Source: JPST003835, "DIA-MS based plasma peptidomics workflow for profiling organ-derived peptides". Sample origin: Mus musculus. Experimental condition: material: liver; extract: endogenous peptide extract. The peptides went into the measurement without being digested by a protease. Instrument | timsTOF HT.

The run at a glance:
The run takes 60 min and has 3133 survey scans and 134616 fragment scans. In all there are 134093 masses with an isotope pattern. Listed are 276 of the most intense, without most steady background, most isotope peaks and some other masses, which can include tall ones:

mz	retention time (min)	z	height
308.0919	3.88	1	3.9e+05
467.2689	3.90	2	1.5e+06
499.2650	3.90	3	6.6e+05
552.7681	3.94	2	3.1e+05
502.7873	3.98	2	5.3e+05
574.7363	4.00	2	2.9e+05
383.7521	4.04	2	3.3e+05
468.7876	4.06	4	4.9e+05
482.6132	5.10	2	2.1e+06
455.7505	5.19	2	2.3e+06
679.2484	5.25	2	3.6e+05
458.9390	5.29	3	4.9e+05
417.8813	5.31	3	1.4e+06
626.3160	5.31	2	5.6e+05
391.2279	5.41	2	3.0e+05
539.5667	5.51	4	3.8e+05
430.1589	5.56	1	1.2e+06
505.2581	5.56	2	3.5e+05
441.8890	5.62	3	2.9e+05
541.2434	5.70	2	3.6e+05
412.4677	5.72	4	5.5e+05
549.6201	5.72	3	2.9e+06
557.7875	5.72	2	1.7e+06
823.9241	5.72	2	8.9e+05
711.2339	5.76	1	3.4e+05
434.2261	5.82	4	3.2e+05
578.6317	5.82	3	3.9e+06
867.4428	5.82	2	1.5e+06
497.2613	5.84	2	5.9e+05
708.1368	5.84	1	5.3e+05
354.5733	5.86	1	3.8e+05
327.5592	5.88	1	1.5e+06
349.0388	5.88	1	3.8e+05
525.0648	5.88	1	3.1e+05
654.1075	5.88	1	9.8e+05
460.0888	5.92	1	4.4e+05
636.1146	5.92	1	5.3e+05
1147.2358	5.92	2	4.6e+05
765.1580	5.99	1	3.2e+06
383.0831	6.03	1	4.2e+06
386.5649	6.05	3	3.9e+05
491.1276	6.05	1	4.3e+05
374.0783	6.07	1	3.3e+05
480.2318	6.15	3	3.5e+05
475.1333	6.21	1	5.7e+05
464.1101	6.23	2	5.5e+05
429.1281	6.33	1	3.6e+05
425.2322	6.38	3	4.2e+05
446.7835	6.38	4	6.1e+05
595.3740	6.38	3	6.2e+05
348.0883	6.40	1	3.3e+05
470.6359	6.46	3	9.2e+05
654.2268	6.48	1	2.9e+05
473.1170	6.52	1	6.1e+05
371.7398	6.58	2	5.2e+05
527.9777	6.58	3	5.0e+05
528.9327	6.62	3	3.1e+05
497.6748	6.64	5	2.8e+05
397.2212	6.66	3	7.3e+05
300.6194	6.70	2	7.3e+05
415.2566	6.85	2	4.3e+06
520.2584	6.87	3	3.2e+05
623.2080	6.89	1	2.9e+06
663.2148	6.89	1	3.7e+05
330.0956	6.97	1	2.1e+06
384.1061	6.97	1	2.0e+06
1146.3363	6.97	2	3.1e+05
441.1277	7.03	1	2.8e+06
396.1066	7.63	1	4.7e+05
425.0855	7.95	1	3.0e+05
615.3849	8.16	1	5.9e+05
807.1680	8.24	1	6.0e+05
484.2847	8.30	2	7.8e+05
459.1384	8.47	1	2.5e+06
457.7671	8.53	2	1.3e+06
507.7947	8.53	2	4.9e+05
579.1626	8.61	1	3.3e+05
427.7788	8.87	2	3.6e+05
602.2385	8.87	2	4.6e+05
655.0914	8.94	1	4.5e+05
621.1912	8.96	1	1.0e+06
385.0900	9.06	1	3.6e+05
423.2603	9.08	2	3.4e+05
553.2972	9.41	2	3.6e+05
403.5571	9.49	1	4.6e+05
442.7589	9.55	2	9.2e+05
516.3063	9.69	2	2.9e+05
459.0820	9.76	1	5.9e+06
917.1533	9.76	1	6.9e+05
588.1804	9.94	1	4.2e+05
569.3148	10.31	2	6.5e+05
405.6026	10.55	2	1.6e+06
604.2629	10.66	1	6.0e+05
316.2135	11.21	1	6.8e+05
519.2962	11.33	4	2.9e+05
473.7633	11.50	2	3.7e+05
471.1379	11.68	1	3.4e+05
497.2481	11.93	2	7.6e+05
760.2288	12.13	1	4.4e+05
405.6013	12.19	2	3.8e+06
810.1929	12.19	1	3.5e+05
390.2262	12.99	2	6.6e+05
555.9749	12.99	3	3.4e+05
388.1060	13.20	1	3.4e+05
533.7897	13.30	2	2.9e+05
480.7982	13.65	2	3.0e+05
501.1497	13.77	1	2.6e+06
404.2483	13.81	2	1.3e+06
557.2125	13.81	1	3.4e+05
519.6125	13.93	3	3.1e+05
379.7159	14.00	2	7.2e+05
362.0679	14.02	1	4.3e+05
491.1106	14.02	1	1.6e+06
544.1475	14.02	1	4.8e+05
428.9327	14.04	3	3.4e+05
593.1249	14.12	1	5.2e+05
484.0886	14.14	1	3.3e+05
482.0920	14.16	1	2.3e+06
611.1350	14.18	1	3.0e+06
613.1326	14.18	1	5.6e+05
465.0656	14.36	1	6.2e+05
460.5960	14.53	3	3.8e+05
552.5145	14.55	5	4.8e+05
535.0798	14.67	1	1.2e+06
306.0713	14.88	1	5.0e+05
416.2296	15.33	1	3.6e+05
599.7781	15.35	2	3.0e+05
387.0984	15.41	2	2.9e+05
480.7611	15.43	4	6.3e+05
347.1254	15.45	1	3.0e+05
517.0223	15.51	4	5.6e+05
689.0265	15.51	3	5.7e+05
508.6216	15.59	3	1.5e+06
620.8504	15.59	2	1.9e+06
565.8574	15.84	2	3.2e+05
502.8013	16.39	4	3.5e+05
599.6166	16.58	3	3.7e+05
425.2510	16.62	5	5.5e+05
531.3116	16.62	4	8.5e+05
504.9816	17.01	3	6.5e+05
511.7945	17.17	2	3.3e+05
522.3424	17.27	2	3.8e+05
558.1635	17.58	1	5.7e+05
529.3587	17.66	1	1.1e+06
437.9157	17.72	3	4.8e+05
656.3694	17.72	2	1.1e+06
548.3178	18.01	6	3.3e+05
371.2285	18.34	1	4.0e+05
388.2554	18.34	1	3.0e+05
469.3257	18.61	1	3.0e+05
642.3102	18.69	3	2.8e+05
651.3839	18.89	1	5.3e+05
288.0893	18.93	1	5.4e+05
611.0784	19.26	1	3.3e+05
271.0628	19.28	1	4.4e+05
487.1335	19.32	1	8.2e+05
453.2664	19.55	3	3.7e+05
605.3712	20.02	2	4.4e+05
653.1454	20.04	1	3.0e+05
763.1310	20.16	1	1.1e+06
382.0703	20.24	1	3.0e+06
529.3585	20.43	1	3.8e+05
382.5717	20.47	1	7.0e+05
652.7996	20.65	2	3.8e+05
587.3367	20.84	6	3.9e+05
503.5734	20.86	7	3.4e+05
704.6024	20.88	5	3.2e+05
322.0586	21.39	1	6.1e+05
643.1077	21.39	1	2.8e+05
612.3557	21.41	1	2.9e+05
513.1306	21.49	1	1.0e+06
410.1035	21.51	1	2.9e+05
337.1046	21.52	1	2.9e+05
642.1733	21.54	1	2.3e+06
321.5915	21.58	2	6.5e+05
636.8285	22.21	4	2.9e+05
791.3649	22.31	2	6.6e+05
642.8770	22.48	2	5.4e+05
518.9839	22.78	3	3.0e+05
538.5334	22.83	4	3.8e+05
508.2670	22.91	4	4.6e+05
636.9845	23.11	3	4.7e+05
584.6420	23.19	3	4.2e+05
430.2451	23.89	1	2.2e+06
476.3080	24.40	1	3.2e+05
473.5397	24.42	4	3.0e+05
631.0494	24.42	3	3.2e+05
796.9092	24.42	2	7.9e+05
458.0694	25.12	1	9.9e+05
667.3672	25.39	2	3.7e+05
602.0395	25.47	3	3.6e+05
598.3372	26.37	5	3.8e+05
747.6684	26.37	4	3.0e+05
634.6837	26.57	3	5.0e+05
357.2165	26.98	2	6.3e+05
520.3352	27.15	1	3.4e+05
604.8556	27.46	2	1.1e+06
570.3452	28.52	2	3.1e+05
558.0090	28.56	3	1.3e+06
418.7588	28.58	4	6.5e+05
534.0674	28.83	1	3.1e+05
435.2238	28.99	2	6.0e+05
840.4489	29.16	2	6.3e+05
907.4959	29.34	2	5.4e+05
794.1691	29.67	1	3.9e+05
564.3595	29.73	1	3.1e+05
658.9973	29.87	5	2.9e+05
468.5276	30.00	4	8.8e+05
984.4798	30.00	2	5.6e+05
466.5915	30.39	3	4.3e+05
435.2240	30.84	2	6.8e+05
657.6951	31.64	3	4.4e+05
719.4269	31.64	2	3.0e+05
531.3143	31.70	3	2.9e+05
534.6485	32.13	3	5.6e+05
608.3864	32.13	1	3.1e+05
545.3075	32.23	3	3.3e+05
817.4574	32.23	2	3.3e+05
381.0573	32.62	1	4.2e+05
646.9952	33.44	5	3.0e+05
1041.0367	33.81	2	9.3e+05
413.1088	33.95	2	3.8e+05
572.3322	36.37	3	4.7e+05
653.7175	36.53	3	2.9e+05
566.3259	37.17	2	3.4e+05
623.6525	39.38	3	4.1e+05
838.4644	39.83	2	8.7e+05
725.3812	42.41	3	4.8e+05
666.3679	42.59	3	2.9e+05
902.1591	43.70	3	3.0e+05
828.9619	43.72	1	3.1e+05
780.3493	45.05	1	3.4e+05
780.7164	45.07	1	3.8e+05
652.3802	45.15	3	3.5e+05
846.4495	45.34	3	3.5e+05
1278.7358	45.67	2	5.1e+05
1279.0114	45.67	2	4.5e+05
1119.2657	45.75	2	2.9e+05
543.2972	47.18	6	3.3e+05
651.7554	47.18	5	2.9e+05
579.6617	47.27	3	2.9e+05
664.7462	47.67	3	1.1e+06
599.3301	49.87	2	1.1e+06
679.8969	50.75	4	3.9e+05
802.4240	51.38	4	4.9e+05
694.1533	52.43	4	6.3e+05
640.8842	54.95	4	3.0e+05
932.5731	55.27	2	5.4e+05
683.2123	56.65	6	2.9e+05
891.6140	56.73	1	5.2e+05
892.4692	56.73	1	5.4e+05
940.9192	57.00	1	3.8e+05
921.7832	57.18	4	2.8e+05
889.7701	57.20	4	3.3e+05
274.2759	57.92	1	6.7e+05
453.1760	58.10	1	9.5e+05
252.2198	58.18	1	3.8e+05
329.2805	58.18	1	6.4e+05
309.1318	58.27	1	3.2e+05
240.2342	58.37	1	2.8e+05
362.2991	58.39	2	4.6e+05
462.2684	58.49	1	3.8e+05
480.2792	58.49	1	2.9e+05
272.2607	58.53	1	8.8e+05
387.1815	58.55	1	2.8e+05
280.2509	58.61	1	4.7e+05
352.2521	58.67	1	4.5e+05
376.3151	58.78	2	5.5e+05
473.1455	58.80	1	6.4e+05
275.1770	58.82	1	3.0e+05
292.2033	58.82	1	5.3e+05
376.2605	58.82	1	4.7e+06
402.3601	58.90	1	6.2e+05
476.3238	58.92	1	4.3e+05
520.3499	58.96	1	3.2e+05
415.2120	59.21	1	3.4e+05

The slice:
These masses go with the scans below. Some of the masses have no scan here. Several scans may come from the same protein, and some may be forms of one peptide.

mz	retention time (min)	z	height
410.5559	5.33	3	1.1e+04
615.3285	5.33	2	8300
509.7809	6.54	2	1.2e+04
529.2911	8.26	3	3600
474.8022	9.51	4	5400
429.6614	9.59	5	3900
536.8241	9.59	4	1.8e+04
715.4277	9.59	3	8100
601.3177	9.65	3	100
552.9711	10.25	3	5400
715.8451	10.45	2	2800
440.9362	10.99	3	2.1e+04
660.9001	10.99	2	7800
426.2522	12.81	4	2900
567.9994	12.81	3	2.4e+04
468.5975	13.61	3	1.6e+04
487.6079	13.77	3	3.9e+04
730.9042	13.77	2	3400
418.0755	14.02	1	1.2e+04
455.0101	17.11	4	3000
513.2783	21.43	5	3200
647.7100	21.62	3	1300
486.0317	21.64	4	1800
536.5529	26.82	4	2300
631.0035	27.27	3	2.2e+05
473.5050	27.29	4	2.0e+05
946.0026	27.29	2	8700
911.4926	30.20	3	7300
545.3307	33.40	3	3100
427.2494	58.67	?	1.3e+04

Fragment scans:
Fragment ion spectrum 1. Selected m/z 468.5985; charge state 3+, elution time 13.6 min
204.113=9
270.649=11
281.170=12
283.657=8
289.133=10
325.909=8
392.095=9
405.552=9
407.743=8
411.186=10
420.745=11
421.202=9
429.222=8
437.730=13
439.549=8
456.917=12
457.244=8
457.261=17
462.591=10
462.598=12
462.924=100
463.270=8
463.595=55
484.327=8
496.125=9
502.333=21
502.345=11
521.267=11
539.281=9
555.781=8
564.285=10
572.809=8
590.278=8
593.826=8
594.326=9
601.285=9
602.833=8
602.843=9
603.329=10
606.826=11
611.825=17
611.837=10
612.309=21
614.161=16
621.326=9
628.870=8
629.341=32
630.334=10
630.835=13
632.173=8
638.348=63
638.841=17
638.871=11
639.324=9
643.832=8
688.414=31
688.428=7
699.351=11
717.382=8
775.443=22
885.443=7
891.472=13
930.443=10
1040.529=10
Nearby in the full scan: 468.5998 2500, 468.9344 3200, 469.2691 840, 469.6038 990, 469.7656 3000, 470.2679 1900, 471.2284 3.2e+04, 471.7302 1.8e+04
Best candidate: KAKWDSWNKLK (confidence 99%)
Ion assignments: y4 at 502.333 | y5 at 688.414 | y6 at 775.443 | y9 2+ at 602.833 | y10 2+ at 638.348 | b5 at 629.341 | b9 2+ at 572.809 | y4-H2O at 484.327 | y9-H2O 2+ at 593.826 | y9-NH3 2+ at 594.326 | b5-NH3 at 612.309 | b6-NH3 at 699.351 | b9-NH3 2+ at 564.285 | prec-H2O 3+ at 462.591 | prec-NH3 3+ at 462.924 | internal WNK at 429.222 | y9 2+ iso1 at 603.329

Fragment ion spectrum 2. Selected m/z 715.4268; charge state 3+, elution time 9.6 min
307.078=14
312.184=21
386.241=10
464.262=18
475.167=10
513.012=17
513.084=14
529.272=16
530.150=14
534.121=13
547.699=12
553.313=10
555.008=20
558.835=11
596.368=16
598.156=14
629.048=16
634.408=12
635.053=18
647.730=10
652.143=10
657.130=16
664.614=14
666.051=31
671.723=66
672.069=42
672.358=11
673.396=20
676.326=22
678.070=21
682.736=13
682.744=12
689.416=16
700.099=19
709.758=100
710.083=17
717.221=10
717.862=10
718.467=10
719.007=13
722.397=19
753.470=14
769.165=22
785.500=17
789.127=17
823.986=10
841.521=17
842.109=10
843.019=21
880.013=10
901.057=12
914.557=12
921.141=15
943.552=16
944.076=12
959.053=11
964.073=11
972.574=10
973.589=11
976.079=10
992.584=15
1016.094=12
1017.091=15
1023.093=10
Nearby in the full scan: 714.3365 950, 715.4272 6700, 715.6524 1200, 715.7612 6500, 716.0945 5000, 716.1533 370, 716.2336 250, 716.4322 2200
Best candidate: VTGKIKRKELRNKEFGQL (confidence 90%)
Ion assignments: y14 2+ at 880.013 | y15 2+ at 944.076 | y16 2+ at 972.574 | y17 2+ at 1023.093 | b4 at 386.241 | b15 2+ at 914.557 | y16-NH3 2+ at 964.073 | prec-NH3 3+ at 709.758

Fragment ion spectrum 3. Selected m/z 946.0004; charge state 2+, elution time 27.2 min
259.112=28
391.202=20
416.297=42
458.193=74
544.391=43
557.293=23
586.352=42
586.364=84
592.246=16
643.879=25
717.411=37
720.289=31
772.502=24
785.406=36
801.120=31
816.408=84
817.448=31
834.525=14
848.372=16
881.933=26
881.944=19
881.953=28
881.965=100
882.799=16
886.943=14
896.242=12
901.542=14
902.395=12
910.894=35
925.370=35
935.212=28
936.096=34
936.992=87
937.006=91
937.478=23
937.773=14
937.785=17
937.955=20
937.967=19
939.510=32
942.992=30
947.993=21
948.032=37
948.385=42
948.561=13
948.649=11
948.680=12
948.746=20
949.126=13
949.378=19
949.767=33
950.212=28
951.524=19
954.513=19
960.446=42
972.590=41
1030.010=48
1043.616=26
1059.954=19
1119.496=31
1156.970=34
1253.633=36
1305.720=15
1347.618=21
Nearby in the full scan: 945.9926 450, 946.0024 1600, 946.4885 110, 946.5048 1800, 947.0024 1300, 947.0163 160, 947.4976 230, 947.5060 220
Best candidate: (+42.01)-SQAEFDKAAEEVKRLK (confidence 99%)
Ion assignments: y3 at 416.297 | y4 at 544.391 | y6 at 772.502 | y7 at 901.542 | y8 at 972.590 | y9 at 1043.616 | y10 2+ at 586.364 | y11 2+ at 643.879 | y12 2+ at 717.411 | y14 2+ at 817.448 | b4 at 458.193 | b6 at 720.289 | b7 at 848.372 | b10 at 1119.496 | b12 at 1347.618 | b14 2+ at 816.408 | b8-NH3 at 902.395 | prec-H2O 2+ at 936.992 | prec-NH3 2+ at 937.478

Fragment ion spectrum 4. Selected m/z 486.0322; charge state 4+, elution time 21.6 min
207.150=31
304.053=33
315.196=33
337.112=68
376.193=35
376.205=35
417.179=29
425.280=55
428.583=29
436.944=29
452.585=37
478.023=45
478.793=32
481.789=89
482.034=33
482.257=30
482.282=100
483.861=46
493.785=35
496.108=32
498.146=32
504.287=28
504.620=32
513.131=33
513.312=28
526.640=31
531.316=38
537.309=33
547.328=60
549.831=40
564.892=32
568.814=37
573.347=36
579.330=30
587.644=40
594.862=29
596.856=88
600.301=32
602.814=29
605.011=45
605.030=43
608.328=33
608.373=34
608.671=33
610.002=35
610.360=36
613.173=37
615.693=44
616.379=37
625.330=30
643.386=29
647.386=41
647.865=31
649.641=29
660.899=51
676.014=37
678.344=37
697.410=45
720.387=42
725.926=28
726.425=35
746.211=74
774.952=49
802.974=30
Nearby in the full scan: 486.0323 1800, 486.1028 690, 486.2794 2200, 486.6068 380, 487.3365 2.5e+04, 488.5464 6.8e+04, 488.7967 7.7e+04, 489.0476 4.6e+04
Best candidate: KTYVEKVDELKKKYGI (confidence 90%)
Ion assignments: y5 at 608.373 | y7 2+ at 425.280 | y10 2+ at 596.856 | y11 2+ at 660.899 | y13 2+ at 774.952 | y15 3+ at 605.011 | b8 2+ at 482.257 | b3-NH3 at 376.193

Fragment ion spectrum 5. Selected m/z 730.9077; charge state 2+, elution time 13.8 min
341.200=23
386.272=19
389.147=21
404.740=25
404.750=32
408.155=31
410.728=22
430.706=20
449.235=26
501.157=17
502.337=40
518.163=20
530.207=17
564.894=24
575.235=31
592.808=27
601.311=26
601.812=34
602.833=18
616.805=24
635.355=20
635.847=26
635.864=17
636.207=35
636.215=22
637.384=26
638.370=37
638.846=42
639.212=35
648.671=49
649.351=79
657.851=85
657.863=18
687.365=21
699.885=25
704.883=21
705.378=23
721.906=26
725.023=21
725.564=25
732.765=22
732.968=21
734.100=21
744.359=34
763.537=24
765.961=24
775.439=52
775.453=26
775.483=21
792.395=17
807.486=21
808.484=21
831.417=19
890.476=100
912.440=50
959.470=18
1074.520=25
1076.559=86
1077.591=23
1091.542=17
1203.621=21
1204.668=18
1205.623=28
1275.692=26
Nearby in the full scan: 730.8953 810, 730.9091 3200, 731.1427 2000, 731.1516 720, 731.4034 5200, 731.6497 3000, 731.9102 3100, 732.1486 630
Compared with scan 1, this peptide measures about 57.03 Da heavier. Recurring here: scan 1's y4, y6 and y9 2+. Moved by the same mass, divided by the ion's charge: that scan's b9 2+ to 601.311 (b10 2+ here).
Best candidate: GKAKWDSWNKLK (confidence 99%)
Ion assignments: y4 at 502.337 | y6 at 775.439 | y7 at 890.476 | y8 at 1076.559 | y9 at 1204.668 | y9 2+ at 602.833 | y10 at 1275.692 | b8 at 959.470 | b10 2+ at 601.311 | b11 2+ at 657.851 | b10-NH3 2+ at 592.808 | prec-H2O 2+ at 721.906 | internal WDS at 389.147 | b10 2+ iso1 at 601.812

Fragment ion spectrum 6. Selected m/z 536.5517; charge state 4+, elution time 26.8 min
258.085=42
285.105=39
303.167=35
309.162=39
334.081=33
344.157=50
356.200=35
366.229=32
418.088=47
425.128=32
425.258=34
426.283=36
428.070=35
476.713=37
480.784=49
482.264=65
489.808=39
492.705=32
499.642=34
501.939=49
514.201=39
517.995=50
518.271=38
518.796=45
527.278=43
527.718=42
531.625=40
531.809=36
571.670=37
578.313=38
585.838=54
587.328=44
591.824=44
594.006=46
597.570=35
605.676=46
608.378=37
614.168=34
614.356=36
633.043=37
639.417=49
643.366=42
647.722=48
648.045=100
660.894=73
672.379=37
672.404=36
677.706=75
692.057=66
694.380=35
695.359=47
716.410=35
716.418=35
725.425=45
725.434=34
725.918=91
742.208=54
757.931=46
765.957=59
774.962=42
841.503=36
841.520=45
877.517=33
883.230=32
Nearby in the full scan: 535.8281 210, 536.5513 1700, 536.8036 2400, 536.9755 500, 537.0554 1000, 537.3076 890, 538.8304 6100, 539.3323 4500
Best candidate: AMKTYVEKVDELKKKYGI (confidence 90%)
Ion assignments: y5 at 608.378 | y8 2+ at 489.808 | y12 2+ at 725.425 | y13 2+ at 774.962 | y17 4+ at 518.796 | y12-H2O 2+ at 716.418 | y13-H2O 2+ at 765.957 | b12-H2O 2+ at 695.359

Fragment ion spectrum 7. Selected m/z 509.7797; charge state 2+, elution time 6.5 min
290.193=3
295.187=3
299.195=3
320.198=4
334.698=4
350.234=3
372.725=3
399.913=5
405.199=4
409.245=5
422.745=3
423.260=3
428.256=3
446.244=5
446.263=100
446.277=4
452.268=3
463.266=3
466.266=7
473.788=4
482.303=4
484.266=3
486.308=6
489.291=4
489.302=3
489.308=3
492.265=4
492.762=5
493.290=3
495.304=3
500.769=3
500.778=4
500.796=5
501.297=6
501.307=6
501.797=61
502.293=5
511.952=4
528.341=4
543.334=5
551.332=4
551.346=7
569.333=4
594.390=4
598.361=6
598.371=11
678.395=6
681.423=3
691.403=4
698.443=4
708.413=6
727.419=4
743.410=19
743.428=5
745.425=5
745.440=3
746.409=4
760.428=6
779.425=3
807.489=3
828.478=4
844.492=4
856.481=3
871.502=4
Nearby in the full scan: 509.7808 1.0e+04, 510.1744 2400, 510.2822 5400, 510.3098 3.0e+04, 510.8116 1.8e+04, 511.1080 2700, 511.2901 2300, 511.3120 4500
Best candidate: SSVLRAEKE (confidence 90%)
Ion assignments: y3 at 405.199 | y6 at 745.425 | y7 at 844.492 | y7 2+ at 422.745 | y8 2+ at 466.266 | b5 at 543.334 | b7 at 743.410 | b8 at 871.502 | y6-H2O at 727.419 | prec-H2O 2+ at 500.778

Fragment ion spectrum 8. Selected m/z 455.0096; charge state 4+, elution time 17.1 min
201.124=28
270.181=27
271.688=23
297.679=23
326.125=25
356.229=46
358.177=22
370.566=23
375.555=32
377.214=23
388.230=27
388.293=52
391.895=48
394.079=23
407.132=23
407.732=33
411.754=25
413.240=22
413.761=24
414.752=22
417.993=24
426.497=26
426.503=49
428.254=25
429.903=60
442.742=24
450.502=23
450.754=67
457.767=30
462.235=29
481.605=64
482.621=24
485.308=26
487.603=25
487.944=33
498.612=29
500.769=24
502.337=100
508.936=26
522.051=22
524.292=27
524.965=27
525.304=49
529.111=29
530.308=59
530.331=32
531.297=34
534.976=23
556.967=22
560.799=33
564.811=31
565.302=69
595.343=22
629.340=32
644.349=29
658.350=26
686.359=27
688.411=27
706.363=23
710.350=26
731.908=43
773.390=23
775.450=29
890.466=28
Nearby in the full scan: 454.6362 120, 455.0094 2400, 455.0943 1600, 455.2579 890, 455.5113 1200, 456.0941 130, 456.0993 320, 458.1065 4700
Relative to scan 5, the neutral mass is about 356.21 Da heavier. Shared peaks include scan 5's y4, y6 and y7.
Best candidate: DLKGKAKWDSWNKLK (confidence 99%)
Ion assignments: y3 at 388.293 | y4 at 502.337 | y5 at 688.411 | y6 at 775.450 | y6 2+ at 388.230 | y7 at 890.466 | y12 3+ at 487.603 | y13 3+ at 530.308 | b10 2+ at 565.302 | b11 2+ at 658.350 | y4-NH3 at 485.308 | y10-H2O 2+ at 629.340 | b5-NH3 at 525.304 | b12-H2O 2+ at 706.363 | a2 at 201.124 | prec-H2O 4+ at 450.502 | prec-NH3 4+ at 450.754 | internal NKL at 356.229

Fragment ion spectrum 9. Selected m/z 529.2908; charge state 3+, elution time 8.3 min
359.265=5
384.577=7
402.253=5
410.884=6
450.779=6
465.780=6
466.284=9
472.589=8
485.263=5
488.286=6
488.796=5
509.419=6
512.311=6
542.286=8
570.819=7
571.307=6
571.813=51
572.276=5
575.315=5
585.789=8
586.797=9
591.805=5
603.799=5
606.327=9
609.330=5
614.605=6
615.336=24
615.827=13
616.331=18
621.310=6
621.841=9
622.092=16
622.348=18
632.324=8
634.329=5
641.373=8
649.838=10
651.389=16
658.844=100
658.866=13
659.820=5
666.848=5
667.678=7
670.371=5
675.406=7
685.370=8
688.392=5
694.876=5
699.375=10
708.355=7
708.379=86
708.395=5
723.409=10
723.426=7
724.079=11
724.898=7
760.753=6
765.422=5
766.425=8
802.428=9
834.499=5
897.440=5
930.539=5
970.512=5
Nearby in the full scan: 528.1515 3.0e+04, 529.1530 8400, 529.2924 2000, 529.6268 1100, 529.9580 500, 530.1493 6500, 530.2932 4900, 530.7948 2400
Best candidate: AVVSSPDKDRGEVVK (confidence 99%)
Ion assignments: y8 at 930.539 | y10 2+ at 571.813 | y12 2+ at 658.844 | y13 2+ at 708.379 | y13 3+ at 472.589 | b12 2+ at 621.310 | y11-H2O 2+ at 606.327 | y12-H2O 2+ at 649.838 | y13-H2O 2+ at 699.375

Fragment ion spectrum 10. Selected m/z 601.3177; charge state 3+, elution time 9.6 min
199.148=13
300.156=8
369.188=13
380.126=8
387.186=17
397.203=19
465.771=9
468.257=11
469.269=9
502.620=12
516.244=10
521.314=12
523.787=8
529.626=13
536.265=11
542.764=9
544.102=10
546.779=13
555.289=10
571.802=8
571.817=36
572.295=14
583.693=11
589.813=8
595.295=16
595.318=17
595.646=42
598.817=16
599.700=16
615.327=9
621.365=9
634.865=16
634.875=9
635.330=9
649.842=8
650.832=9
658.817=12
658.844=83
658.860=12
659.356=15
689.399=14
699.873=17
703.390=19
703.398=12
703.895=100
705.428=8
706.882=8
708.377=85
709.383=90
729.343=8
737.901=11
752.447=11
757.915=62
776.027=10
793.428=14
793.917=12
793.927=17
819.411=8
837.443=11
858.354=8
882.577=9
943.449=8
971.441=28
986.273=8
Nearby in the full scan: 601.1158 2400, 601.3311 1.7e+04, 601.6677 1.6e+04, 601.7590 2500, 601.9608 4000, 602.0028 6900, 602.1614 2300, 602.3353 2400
Against scan 9, the neutral mass is about 216.08 Da heavier. Recurring here: scan 9's y10 2+, y12 2+ and y13 2+. Shifted by that mass, divided by the ion's charge: that scan's b12 2+ to 729.343 (b14 2+ here).
Best candidate: ESAVVSSPDKDRGEVVK (confidence 99%)
Ion assignments: y8 2+ at 465.771 | y10 2+ at 571.817 | y11 2+ at 615.327 | y12 2+ at 658.844 | y13 2+ at 708.377 | y14 2+ at 757.915 | y15 2+ at 793.428 | b4 at 387.186 | b14 2+ at 729.343 | y12-H2O 2+ at 649.842 | b16-H2O 2+ at 819.411 | y15 2+ iso1 at 793.927

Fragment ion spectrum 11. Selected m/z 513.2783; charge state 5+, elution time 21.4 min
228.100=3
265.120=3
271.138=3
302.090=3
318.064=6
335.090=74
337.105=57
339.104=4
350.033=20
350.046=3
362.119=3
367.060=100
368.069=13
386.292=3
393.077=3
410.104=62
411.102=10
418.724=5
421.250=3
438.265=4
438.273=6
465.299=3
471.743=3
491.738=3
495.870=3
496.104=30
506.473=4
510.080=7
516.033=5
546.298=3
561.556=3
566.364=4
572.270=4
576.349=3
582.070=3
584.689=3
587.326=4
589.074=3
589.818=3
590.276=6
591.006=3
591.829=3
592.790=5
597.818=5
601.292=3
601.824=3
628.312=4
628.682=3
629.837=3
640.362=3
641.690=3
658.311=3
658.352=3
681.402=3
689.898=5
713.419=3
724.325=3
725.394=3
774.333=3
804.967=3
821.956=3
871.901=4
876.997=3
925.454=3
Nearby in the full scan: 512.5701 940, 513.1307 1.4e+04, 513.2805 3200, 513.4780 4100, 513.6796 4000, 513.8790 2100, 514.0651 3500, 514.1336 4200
Best candidate: GTSKESAMKTYVEKVDELKKKY (confidence 90%)
Ion assignments: y3 at 438.273 | y4 at 566.364 | y10 2+ at 640.362 | y11 2+ at 689.898 | y13 2+ at 821.956 | y14 3+ at 591.006 | y16 3+ at 658.352 | b6 at 590.276 | b11 2+ at 592.790 | y3-NH3 at 421.250 | y14-H2O 2+ at 876.997 | b3-H2O at 228.100 | b6-H2O at 572.270 | b8-H2O at 774.333

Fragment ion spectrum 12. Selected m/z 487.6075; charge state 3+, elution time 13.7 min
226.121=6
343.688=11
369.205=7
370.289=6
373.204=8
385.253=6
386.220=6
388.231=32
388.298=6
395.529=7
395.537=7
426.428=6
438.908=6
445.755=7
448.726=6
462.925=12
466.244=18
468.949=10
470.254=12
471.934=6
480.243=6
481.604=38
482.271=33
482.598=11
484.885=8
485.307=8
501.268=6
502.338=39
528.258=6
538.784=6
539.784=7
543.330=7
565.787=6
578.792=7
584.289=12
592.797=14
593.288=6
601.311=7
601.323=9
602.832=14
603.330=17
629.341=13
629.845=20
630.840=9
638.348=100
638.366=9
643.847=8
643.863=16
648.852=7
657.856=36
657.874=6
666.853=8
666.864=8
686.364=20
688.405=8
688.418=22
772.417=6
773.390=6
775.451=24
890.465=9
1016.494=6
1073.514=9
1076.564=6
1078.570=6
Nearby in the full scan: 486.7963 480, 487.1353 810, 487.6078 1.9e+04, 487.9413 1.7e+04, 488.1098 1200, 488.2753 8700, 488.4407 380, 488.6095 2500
Same neutral mass as scan 5, in a different charge state and at about the same time. The peaks in common include scan 5's b10 2+, b11 2+, y4, y6, y7, y8 and y9 2+.
Best candidate: GKAKWDSWNKLK (confidence 99%)
Ion assignments: y3 at 388.298 | y4 at 502.338 | y5 at 688.418 | y6 at 775.451 | y6 2+ at 388.231 | y7 at 890.465 | y8 at 1076.564 | y8 2+ at 538.784 | y9 2+ at 602.832 | y10 2+ at 638.348 | b4 at 385.253 | b6 at 686.364 | b6 2+ at 343.688 | b7 at 773.390 | b8 2+ at 480.243 | b9 at 1073.514 | b10 2+ at 601.311 | b11 2+ at 657.856 | y4-NH3 at 485.307 | y10-H2O 2+ at 629.341 | y10-NH3 2+ at 629.845 | b9-H2O 2+ at 528.258 | b10-NH3 2+ at 592.797 | b11-H2O 2+ at 648.852 | prec-H2O 3+ at 481.604 | internal AKW at 386.220 | y9 2+ iso1 at 603.330

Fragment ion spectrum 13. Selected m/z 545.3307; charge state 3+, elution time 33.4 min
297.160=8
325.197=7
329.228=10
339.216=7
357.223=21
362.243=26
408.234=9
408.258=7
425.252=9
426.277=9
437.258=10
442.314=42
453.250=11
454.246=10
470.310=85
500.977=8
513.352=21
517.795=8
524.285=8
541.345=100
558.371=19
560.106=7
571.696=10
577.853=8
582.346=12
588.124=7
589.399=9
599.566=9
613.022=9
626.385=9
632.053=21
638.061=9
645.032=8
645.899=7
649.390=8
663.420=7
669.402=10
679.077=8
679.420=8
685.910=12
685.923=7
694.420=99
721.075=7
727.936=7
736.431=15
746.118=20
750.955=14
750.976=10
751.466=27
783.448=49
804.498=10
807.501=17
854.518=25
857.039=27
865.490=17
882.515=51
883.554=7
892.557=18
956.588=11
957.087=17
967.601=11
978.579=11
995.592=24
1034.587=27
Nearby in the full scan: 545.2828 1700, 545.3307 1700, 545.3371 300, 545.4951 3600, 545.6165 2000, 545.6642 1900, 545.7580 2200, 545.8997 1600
Best candidate: not identified

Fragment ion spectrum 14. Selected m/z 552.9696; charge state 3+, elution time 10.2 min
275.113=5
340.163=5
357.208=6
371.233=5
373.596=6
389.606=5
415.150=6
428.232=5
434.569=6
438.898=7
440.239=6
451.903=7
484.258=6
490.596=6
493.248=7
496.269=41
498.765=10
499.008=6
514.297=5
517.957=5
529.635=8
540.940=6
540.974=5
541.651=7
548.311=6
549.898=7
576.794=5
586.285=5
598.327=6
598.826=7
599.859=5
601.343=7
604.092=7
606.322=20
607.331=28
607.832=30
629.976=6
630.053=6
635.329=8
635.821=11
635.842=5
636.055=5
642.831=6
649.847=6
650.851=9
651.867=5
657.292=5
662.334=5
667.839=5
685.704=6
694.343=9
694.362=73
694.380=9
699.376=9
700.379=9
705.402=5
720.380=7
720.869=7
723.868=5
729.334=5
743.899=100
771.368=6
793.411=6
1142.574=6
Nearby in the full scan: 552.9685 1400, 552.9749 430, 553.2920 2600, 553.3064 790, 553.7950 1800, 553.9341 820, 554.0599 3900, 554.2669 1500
Compared with scan 9, the neutral mass is about 71.04 Da heavier. Shifted by that mass, divided by the ion's charge: scan 9's y10 2+ to 607.331 (y11 2+ here), y12 2+ to 694.362 (y13 2+ here), y13 2+ to 743.899 (y14 2+ here), y13 3+ to 496.269 (y14 3+ here).
Best candidate: AVVSSPDKDRGEVVKA (confidence 90%)
Ion assignments: y11 2+ at 607.331 | y12 2+ at 650.851 | y13 2+ at 694.362 | y14 2+ at 743.899 | y14 3+ at 496.269 | b14 2+ at 720.380 | y11-H2O 2+ at 598.327 | b13-NH3 2+ at 662.334 | y11-H2O 2+ iso1 at 598.826 | y11 2+ iso1 at 607.832

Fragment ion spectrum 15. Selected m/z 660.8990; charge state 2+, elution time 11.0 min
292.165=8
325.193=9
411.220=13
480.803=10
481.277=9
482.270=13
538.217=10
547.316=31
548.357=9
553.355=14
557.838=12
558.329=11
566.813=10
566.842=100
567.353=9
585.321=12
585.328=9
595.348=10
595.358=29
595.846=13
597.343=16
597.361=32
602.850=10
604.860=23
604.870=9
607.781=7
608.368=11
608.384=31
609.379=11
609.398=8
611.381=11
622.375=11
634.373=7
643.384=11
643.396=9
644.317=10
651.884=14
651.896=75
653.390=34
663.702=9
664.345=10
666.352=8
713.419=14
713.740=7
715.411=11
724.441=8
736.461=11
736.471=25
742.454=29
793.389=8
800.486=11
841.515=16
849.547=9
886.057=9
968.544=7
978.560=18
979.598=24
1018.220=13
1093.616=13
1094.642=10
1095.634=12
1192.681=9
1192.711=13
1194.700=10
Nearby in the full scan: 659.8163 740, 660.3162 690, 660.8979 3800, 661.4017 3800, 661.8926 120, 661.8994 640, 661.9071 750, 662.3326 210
Best candidate: KVDELKKKYGI (confidence 99%)
Ion assignments: y5 at 608.384 | y6 at 736.471 | y7 at 849.547 | y9 at 1093.616 | y9 2+ at 547.316 | y10 at 1192.681 | b5 at 585.321 | b6 at 713.419 | b7 at 841.515 | b9 2+ at 566.842 | b10 2+ at 595.348 | y8-H2O 2+ at 480.803 | b3-H2O at 325.193 | b9-H2O 2+ at 557.838 | b9-NH3 2+ at 558.329 | prec-H2O 2+ at 651.896 | internal KKKY at 548.357 | b10 2+ iso1 at 595.846

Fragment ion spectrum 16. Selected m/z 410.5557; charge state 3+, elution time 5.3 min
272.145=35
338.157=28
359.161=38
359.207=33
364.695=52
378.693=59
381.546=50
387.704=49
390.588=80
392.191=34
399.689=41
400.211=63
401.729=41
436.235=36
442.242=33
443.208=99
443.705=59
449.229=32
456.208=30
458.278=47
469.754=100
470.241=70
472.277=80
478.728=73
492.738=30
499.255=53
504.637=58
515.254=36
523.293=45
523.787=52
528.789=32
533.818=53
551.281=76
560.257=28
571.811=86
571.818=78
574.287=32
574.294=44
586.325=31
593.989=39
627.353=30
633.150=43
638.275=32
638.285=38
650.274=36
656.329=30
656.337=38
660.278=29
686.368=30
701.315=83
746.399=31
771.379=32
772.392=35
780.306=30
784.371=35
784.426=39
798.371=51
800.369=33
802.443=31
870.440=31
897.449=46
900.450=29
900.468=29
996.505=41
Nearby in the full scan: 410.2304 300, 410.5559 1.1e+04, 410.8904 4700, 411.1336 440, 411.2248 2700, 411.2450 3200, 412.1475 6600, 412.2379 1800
Best candidate: SPDKDRGEVVK (confidence 90%)
Ion assignments: y7 at 802.443 | y7 2+ at 401.729 | y9 2+ at 523.293 | y10 2+ at 571.811 | y10 3+ at 381.546 | b8 2+ at 443.208 | b9 2+ at 492.738 | y7-H2O at 784.426

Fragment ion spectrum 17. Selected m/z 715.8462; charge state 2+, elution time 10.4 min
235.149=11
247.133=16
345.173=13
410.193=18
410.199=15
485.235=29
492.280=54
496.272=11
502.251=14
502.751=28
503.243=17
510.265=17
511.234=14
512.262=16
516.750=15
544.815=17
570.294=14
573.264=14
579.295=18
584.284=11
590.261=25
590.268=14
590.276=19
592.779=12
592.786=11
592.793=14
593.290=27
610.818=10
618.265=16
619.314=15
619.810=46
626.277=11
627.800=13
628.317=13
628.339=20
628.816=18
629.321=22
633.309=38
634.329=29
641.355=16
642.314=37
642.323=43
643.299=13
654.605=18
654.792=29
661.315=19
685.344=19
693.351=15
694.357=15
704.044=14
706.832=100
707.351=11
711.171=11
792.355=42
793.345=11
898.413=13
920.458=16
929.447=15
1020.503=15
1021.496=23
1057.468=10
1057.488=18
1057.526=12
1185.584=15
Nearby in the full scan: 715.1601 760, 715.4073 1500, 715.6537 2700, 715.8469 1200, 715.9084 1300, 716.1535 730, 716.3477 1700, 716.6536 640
Best candidate: GTSKESAMKTYVE (confidence 99%)
Ion assignments: y2 at 247.133 | y3 at 410.193 | y4 at 511.234 | y9 at 1057.488 | y10 at 1185.584 | y10 2+ at 593.290 | b5 at 503.243 | b6 at 590.276 | b7 at 661.315 | b8 at 792.355 | b9 at 920.458 | b10 at 1021.496 | b11 2+ at 592.786 | b12 2+ at 642.323 | y10-H2O 2+ at 584.284 | y11-H2O 2+ at 627.800 | b5-H2O at 485.235 | b7-H2O at 643.299 | b10-H2O 2+ at 502.251 | b12-H2O 2+ at 633.309 | prec-H2O 2+ at 706.832 | internal KTYV at 492.280

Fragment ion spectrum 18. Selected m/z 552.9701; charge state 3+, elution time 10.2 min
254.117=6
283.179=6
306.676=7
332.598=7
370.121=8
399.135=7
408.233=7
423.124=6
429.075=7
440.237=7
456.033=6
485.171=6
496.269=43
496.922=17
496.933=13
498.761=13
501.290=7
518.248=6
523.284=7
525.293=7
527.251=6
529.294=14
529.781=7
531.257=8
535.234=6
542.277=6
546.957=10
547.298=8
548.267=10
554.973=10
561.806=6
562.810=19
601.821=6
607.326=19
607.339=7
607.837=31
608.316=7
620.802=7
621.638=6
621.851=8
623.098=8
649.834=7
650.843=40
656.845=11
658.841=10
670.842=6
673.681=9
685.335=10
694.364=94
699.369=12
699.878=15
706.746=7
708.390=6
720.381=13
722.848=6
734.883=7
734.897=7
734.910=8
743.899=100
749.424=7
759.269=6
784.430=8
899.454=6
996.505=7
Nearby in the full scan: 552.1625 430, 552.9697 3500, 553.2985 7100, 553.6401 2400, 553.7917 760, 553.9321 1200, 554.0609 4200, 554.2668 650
The same precursor as scan 14 and at about the same time. Shared peaks include scan 14's b14 2+, y11 2+, y12 2+, y13 2+, y14 2+ and y14 3+.
Best candidate: AVVSSPDKDRGEVVKA (confidence 99%)
Ion assignments: y9 2+ at 501.290 | y11 2+ at 607.326 | y12 2+ at 650.843 | y13 2+ at 694.364 | y14 2+ at 743.899 | y14 3+ at 496.269 | y15 3+ at 529.294 | b8 at 784.430 | b9 at 899.454 | b13 2+ at 670.842 | b14 2+ at 720.381 | y14-H2O 2+ at 734.897 | b6-H2O at 523.284 | b11-NH3 2+ at 548.267 | prec-H2O 3+ at 546.957 | prec-NH3 3+ at 547.298

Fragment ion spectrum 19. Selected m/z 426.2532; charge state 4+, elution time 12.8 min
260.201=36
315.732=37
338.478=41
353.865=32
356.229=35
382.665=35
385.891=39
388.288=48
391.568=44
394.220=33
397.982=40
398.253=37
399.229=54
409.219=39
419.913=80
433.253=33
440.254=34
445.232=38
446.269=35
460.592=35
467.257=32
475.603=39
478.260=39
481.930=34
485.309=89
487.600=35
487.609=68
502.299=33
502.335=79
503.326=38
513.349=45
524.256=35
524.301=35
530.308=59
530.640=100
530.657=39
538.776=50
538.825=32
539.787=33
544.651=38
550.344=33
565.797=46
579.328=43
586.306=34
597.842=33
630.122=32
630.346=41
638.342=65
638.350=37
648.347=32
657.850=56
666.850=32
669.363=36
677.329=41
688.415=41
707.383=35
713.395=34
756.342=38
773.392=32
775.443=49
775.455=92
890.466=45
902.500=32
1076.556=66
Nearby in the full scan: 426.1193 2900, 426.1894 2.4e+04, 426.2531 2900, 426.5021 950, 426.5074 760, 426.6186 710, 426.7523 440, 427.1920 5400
Compared with scan 8, the neutral mass is about 115.03 Da lighter. Shared peaks include that scan's y3, y4, y5, y6, y7, y12 3+ and y13 3+.
Best candidate: LKGKAKWDSWNKLK (confidence 99%)
Ion assignments: y2 at 260.201 | y3 at 388.288 | y4 at 502.335 | y5 at 688.415 | y6 at 775.443 | y7 at 890.466 | y8 at 1076.556 | y8 2+ at 538.776 | y10 2+ at 638.350 | y12 3+ at 487.609 | y13 3+ at 530.308 | y13 4+ at 397.982 | b11 2+ at 657.850 | y4-NH3 at 485.309 | b7-NH3 2+ at 398.253 | b12-NH3 2+ at 713.395 | internal NKL at 356.229 | y13 3+ iso1 at 530.640

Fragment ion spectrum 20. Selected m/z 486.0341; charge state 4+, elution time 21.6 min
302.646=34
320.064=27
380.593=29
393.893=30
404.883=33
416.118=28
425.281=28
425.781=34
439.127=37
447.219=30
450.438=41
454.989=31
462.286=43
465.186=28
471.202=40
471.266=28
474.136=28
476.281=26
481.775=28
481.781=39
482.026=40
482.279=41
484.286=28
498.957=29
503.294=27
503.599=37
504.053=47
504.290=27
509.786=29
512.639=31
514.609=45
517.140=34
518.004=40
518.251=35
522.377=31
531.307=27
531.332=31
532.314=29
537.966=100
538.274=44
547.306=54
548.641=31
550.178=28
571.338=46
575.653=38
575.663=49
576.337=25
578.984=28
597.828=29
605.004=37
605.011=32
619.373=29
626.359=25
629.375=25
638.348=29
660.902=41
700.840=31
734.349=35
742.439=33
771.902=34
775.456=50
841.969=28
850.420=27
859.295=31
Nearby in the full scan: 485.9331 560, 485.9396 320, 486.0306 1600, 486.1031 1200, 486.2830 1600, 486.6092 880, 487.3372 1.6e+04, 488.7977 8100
The same precursor as scan 4 and at about the same time. The peaks in common include scan 4's y7 2+, y11 2+ and y15 3+.
Best candidate: KTYVEKVDELKKKYGI (confidence 90%)
Ion assignments: y7 2+ at 425.281 | y9 2+ at 547.306 | y11 2+ at 660.902 | y15 3+ at 605.011 | b9-NH3 2+ at 538.274 | prec-NH3 4+ at 481.775 | prec-NH3 4+ iso1 at 482.026 | prec-NH3 4+ iso2 at 482.279

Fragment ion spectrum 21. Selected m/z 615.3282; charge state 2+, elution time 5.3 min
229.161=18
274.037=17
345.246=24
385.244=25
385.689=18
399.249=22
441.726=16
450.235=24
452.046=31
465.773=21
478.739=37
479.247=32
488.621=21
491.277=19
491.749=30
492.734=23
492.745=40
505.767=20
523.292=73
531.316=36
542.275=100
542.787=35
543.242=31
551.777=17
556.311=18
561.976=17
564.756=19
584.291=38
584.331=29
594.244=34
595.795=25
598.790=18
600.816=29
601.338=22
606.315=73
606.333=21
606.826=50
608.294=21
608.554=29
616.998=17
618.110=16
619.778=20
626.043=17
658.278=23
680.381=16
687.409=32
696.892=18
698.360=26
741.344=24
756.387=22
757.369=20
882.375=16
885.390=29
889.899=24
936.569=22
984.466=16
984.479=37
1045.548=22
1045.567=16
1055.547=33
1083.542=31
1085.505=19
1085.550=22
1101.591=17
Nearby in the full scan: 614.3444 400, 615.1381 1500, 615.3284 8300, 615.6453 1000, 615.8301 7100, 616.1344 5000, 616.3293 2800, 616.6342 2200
Best candidate: SPDKDRGEVVK (confidence 99%)
Ion assignments: y3 at 345.246 | y5 at 531.316 | y6 at 687.409 | y8 2+ at 465.773 | y9 at 1045.567 | y9 2+ at 523.292 | b5 at 543.242 | b9 at 984.479 | b9 2+ at 492.745 | b10 at 1083.542 | b10 2+ at 542.275 | a10 at 1055.547 | prec-H2O 2+ at 606.315 | prec-NH3 2+ at 606.826

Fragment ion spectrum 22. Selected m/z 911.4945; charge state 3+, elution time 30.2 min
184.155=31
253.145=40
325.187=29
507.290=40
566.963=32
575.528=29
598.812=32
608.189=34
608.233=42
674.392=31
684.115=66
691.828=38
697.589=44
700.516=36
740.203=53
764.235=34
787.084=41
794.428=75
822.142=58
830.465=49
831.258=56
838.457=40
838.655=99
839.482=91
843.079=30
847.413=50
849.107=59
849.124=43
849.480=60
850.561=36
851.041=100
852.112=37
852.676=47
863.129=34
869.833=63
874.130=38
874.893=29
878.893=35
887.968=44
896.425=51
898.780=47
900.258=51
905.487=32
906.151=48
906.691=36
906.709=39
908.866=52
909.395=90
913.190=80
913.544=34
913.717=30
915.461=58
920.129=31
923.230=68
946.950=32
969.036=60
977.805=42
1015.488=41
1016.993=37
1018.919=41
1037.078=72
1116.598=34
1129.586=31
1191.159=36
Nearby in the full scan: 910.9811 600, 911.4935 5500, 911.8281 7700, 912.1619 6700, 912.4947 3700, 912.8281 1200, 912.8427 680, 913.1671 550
Best candidate: GTSKESAMKTYVEKVDELKKKYGI (confidence 60%); alternatively something unlisted (confidence 40%)
Ion assignments: b21 2+ at 1191.159 | prec-H2O 3+ at 905.487

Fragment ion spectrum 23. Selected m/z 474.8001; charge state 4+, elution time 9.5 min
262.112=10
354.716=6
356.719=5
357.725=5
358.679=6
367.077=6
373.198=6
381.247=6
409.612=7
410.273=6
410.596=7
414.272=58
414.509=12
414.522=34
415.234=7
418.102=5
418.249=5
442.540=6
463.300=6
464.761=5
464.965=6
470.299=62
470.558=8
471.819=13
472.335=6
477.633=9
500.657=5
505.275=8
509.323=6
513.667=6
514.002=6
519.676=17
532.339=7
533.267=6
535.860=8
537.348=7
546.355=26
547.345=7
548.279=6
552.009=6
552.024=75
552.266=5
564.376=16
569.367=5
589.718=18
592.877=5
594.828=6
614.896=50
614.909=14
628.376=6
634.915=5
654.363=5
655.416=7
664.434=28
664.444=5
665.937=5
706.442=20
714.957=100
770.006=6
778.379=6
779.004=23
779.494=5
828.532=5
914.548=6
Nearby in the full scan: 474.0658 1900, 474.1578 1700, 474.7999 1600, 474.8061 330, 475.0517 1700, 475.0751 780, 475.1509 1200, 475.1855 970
Best candidate: ELPKTVTGKIKRKELR (confidence 99%)
Ion assignments: y7 2+ at 471.819 | y8 2+ at 535.860 | y9 2+ at 564.376 | y10 2+ at 614.896 | y10 3+ at 410.273 | y11 2+ at 664.434 | y12 2+ at 714.957 | y13 2+ at 779.004 | y13 3+ at 519.676 | y14 3+ at 552.024 | y14 4+ at 414.272 | y15 3+ at 589.718 | y15 4+ at 442.540 | y7-NH3 2+ at 463.300 | y12-NH3 2+ at 706.442 | y13-H2O 2+ at 770.006 | prec-H2O 4+ at 470.299 | y14 4+ iso1 at 414.522

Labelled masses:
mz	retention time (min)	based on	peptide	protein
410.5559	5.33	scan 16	SPDKDRGEVVK	Acsm1
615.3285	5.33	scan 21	SPDKDRGEVVK	Acsm1
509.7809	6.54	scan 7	SSVLRAEKE	Ddc
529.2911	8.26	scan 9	AVVSSPDKDRGEVVK	Acsm1
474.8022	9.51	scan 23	ELPKTVTGKIKRKELR	Acsm1
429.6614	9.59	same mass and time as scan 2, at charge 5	VTGKIKRKELRNKEFGQL	Acsm1
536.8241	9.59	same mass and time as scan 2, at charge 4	VTGKIKRKELRNKEFGQL	Acsm1
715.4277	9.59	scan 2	VTGKIKRKELRNKEFGQL	Acsm1
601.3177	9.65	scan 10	ESAVVSSPDKDRGEVVK	Acsm1
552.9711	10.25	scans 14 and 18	AVVSSPDKDRGEVVKA	Acsm1
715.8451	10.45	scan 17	GTSKESAMKTYVE	Dbi
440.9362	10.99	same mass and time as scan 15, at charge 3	KVDELKKKYGI	Dbi
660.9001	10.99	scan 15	KVDELKKKYGI	Dbi
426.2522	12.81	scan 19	LKGKAKWDSWNKLK	Dbi
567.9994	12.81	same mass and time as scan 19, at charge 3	LKGKAKWDSWNKLK	Dbi
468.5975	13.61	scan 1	KAKWDSWNKLK	Dbi
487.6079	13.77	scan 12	GKAKWDSWNKLK	Dbi
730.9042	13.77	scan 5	GKAKWDSWNKLK	Dbi
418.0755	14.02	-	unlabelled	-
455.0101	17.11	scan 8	DLKGKAKWDSWNKLK	Dbi
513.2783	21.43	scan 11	GTSKESAMKTYVEKVDELKKKY	Dbi
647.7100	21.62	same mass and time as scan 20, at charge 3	KTYVEKVDELKKKYGI	Dbi
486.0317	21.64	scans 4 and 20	KTYVEKVDELKKKYGI	Dbi
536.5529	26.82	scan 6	AMKTYVEKVDELKKKYGI	Dbi
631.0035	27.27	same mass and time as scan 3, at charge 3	(+42.01)-SQAEFDKAAEEVKRLK	Dbi
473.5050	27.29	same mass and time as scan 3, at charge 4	(+42.01)-SQAEFDKAAEEVKRLK	Dbi
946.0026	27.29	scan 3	(+42.01)-SQAEFDKAAEEVKRLK	Dbi
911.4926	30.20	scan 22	GTSKESAMKTYVEKVDELKKKYGI (uncertain)	Dbi, if the peptide is right
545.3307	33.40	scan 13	unlabelled	-
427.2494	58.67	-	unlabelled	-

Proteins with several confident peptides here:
- Scans 1, 3, 4, 5, 6, 8, 11, 12, 15, 17, 19 and 20: 10 peptides of Acyl-CoA-binding protein (Dbi, P31786). These scans cover residues 2-17 and 49-87 of its 87 residues. Scan 22 may belong here too.
- Scans 2, 9, 10, 14, 16, 18, 21 and 23: 6 peptides of Acyl-coenzyme A synthetase ACSM1, mitochondrial (Acsm1, Q91VA0). These scans cover residues 492-509 and 551-573 of its 573 residues.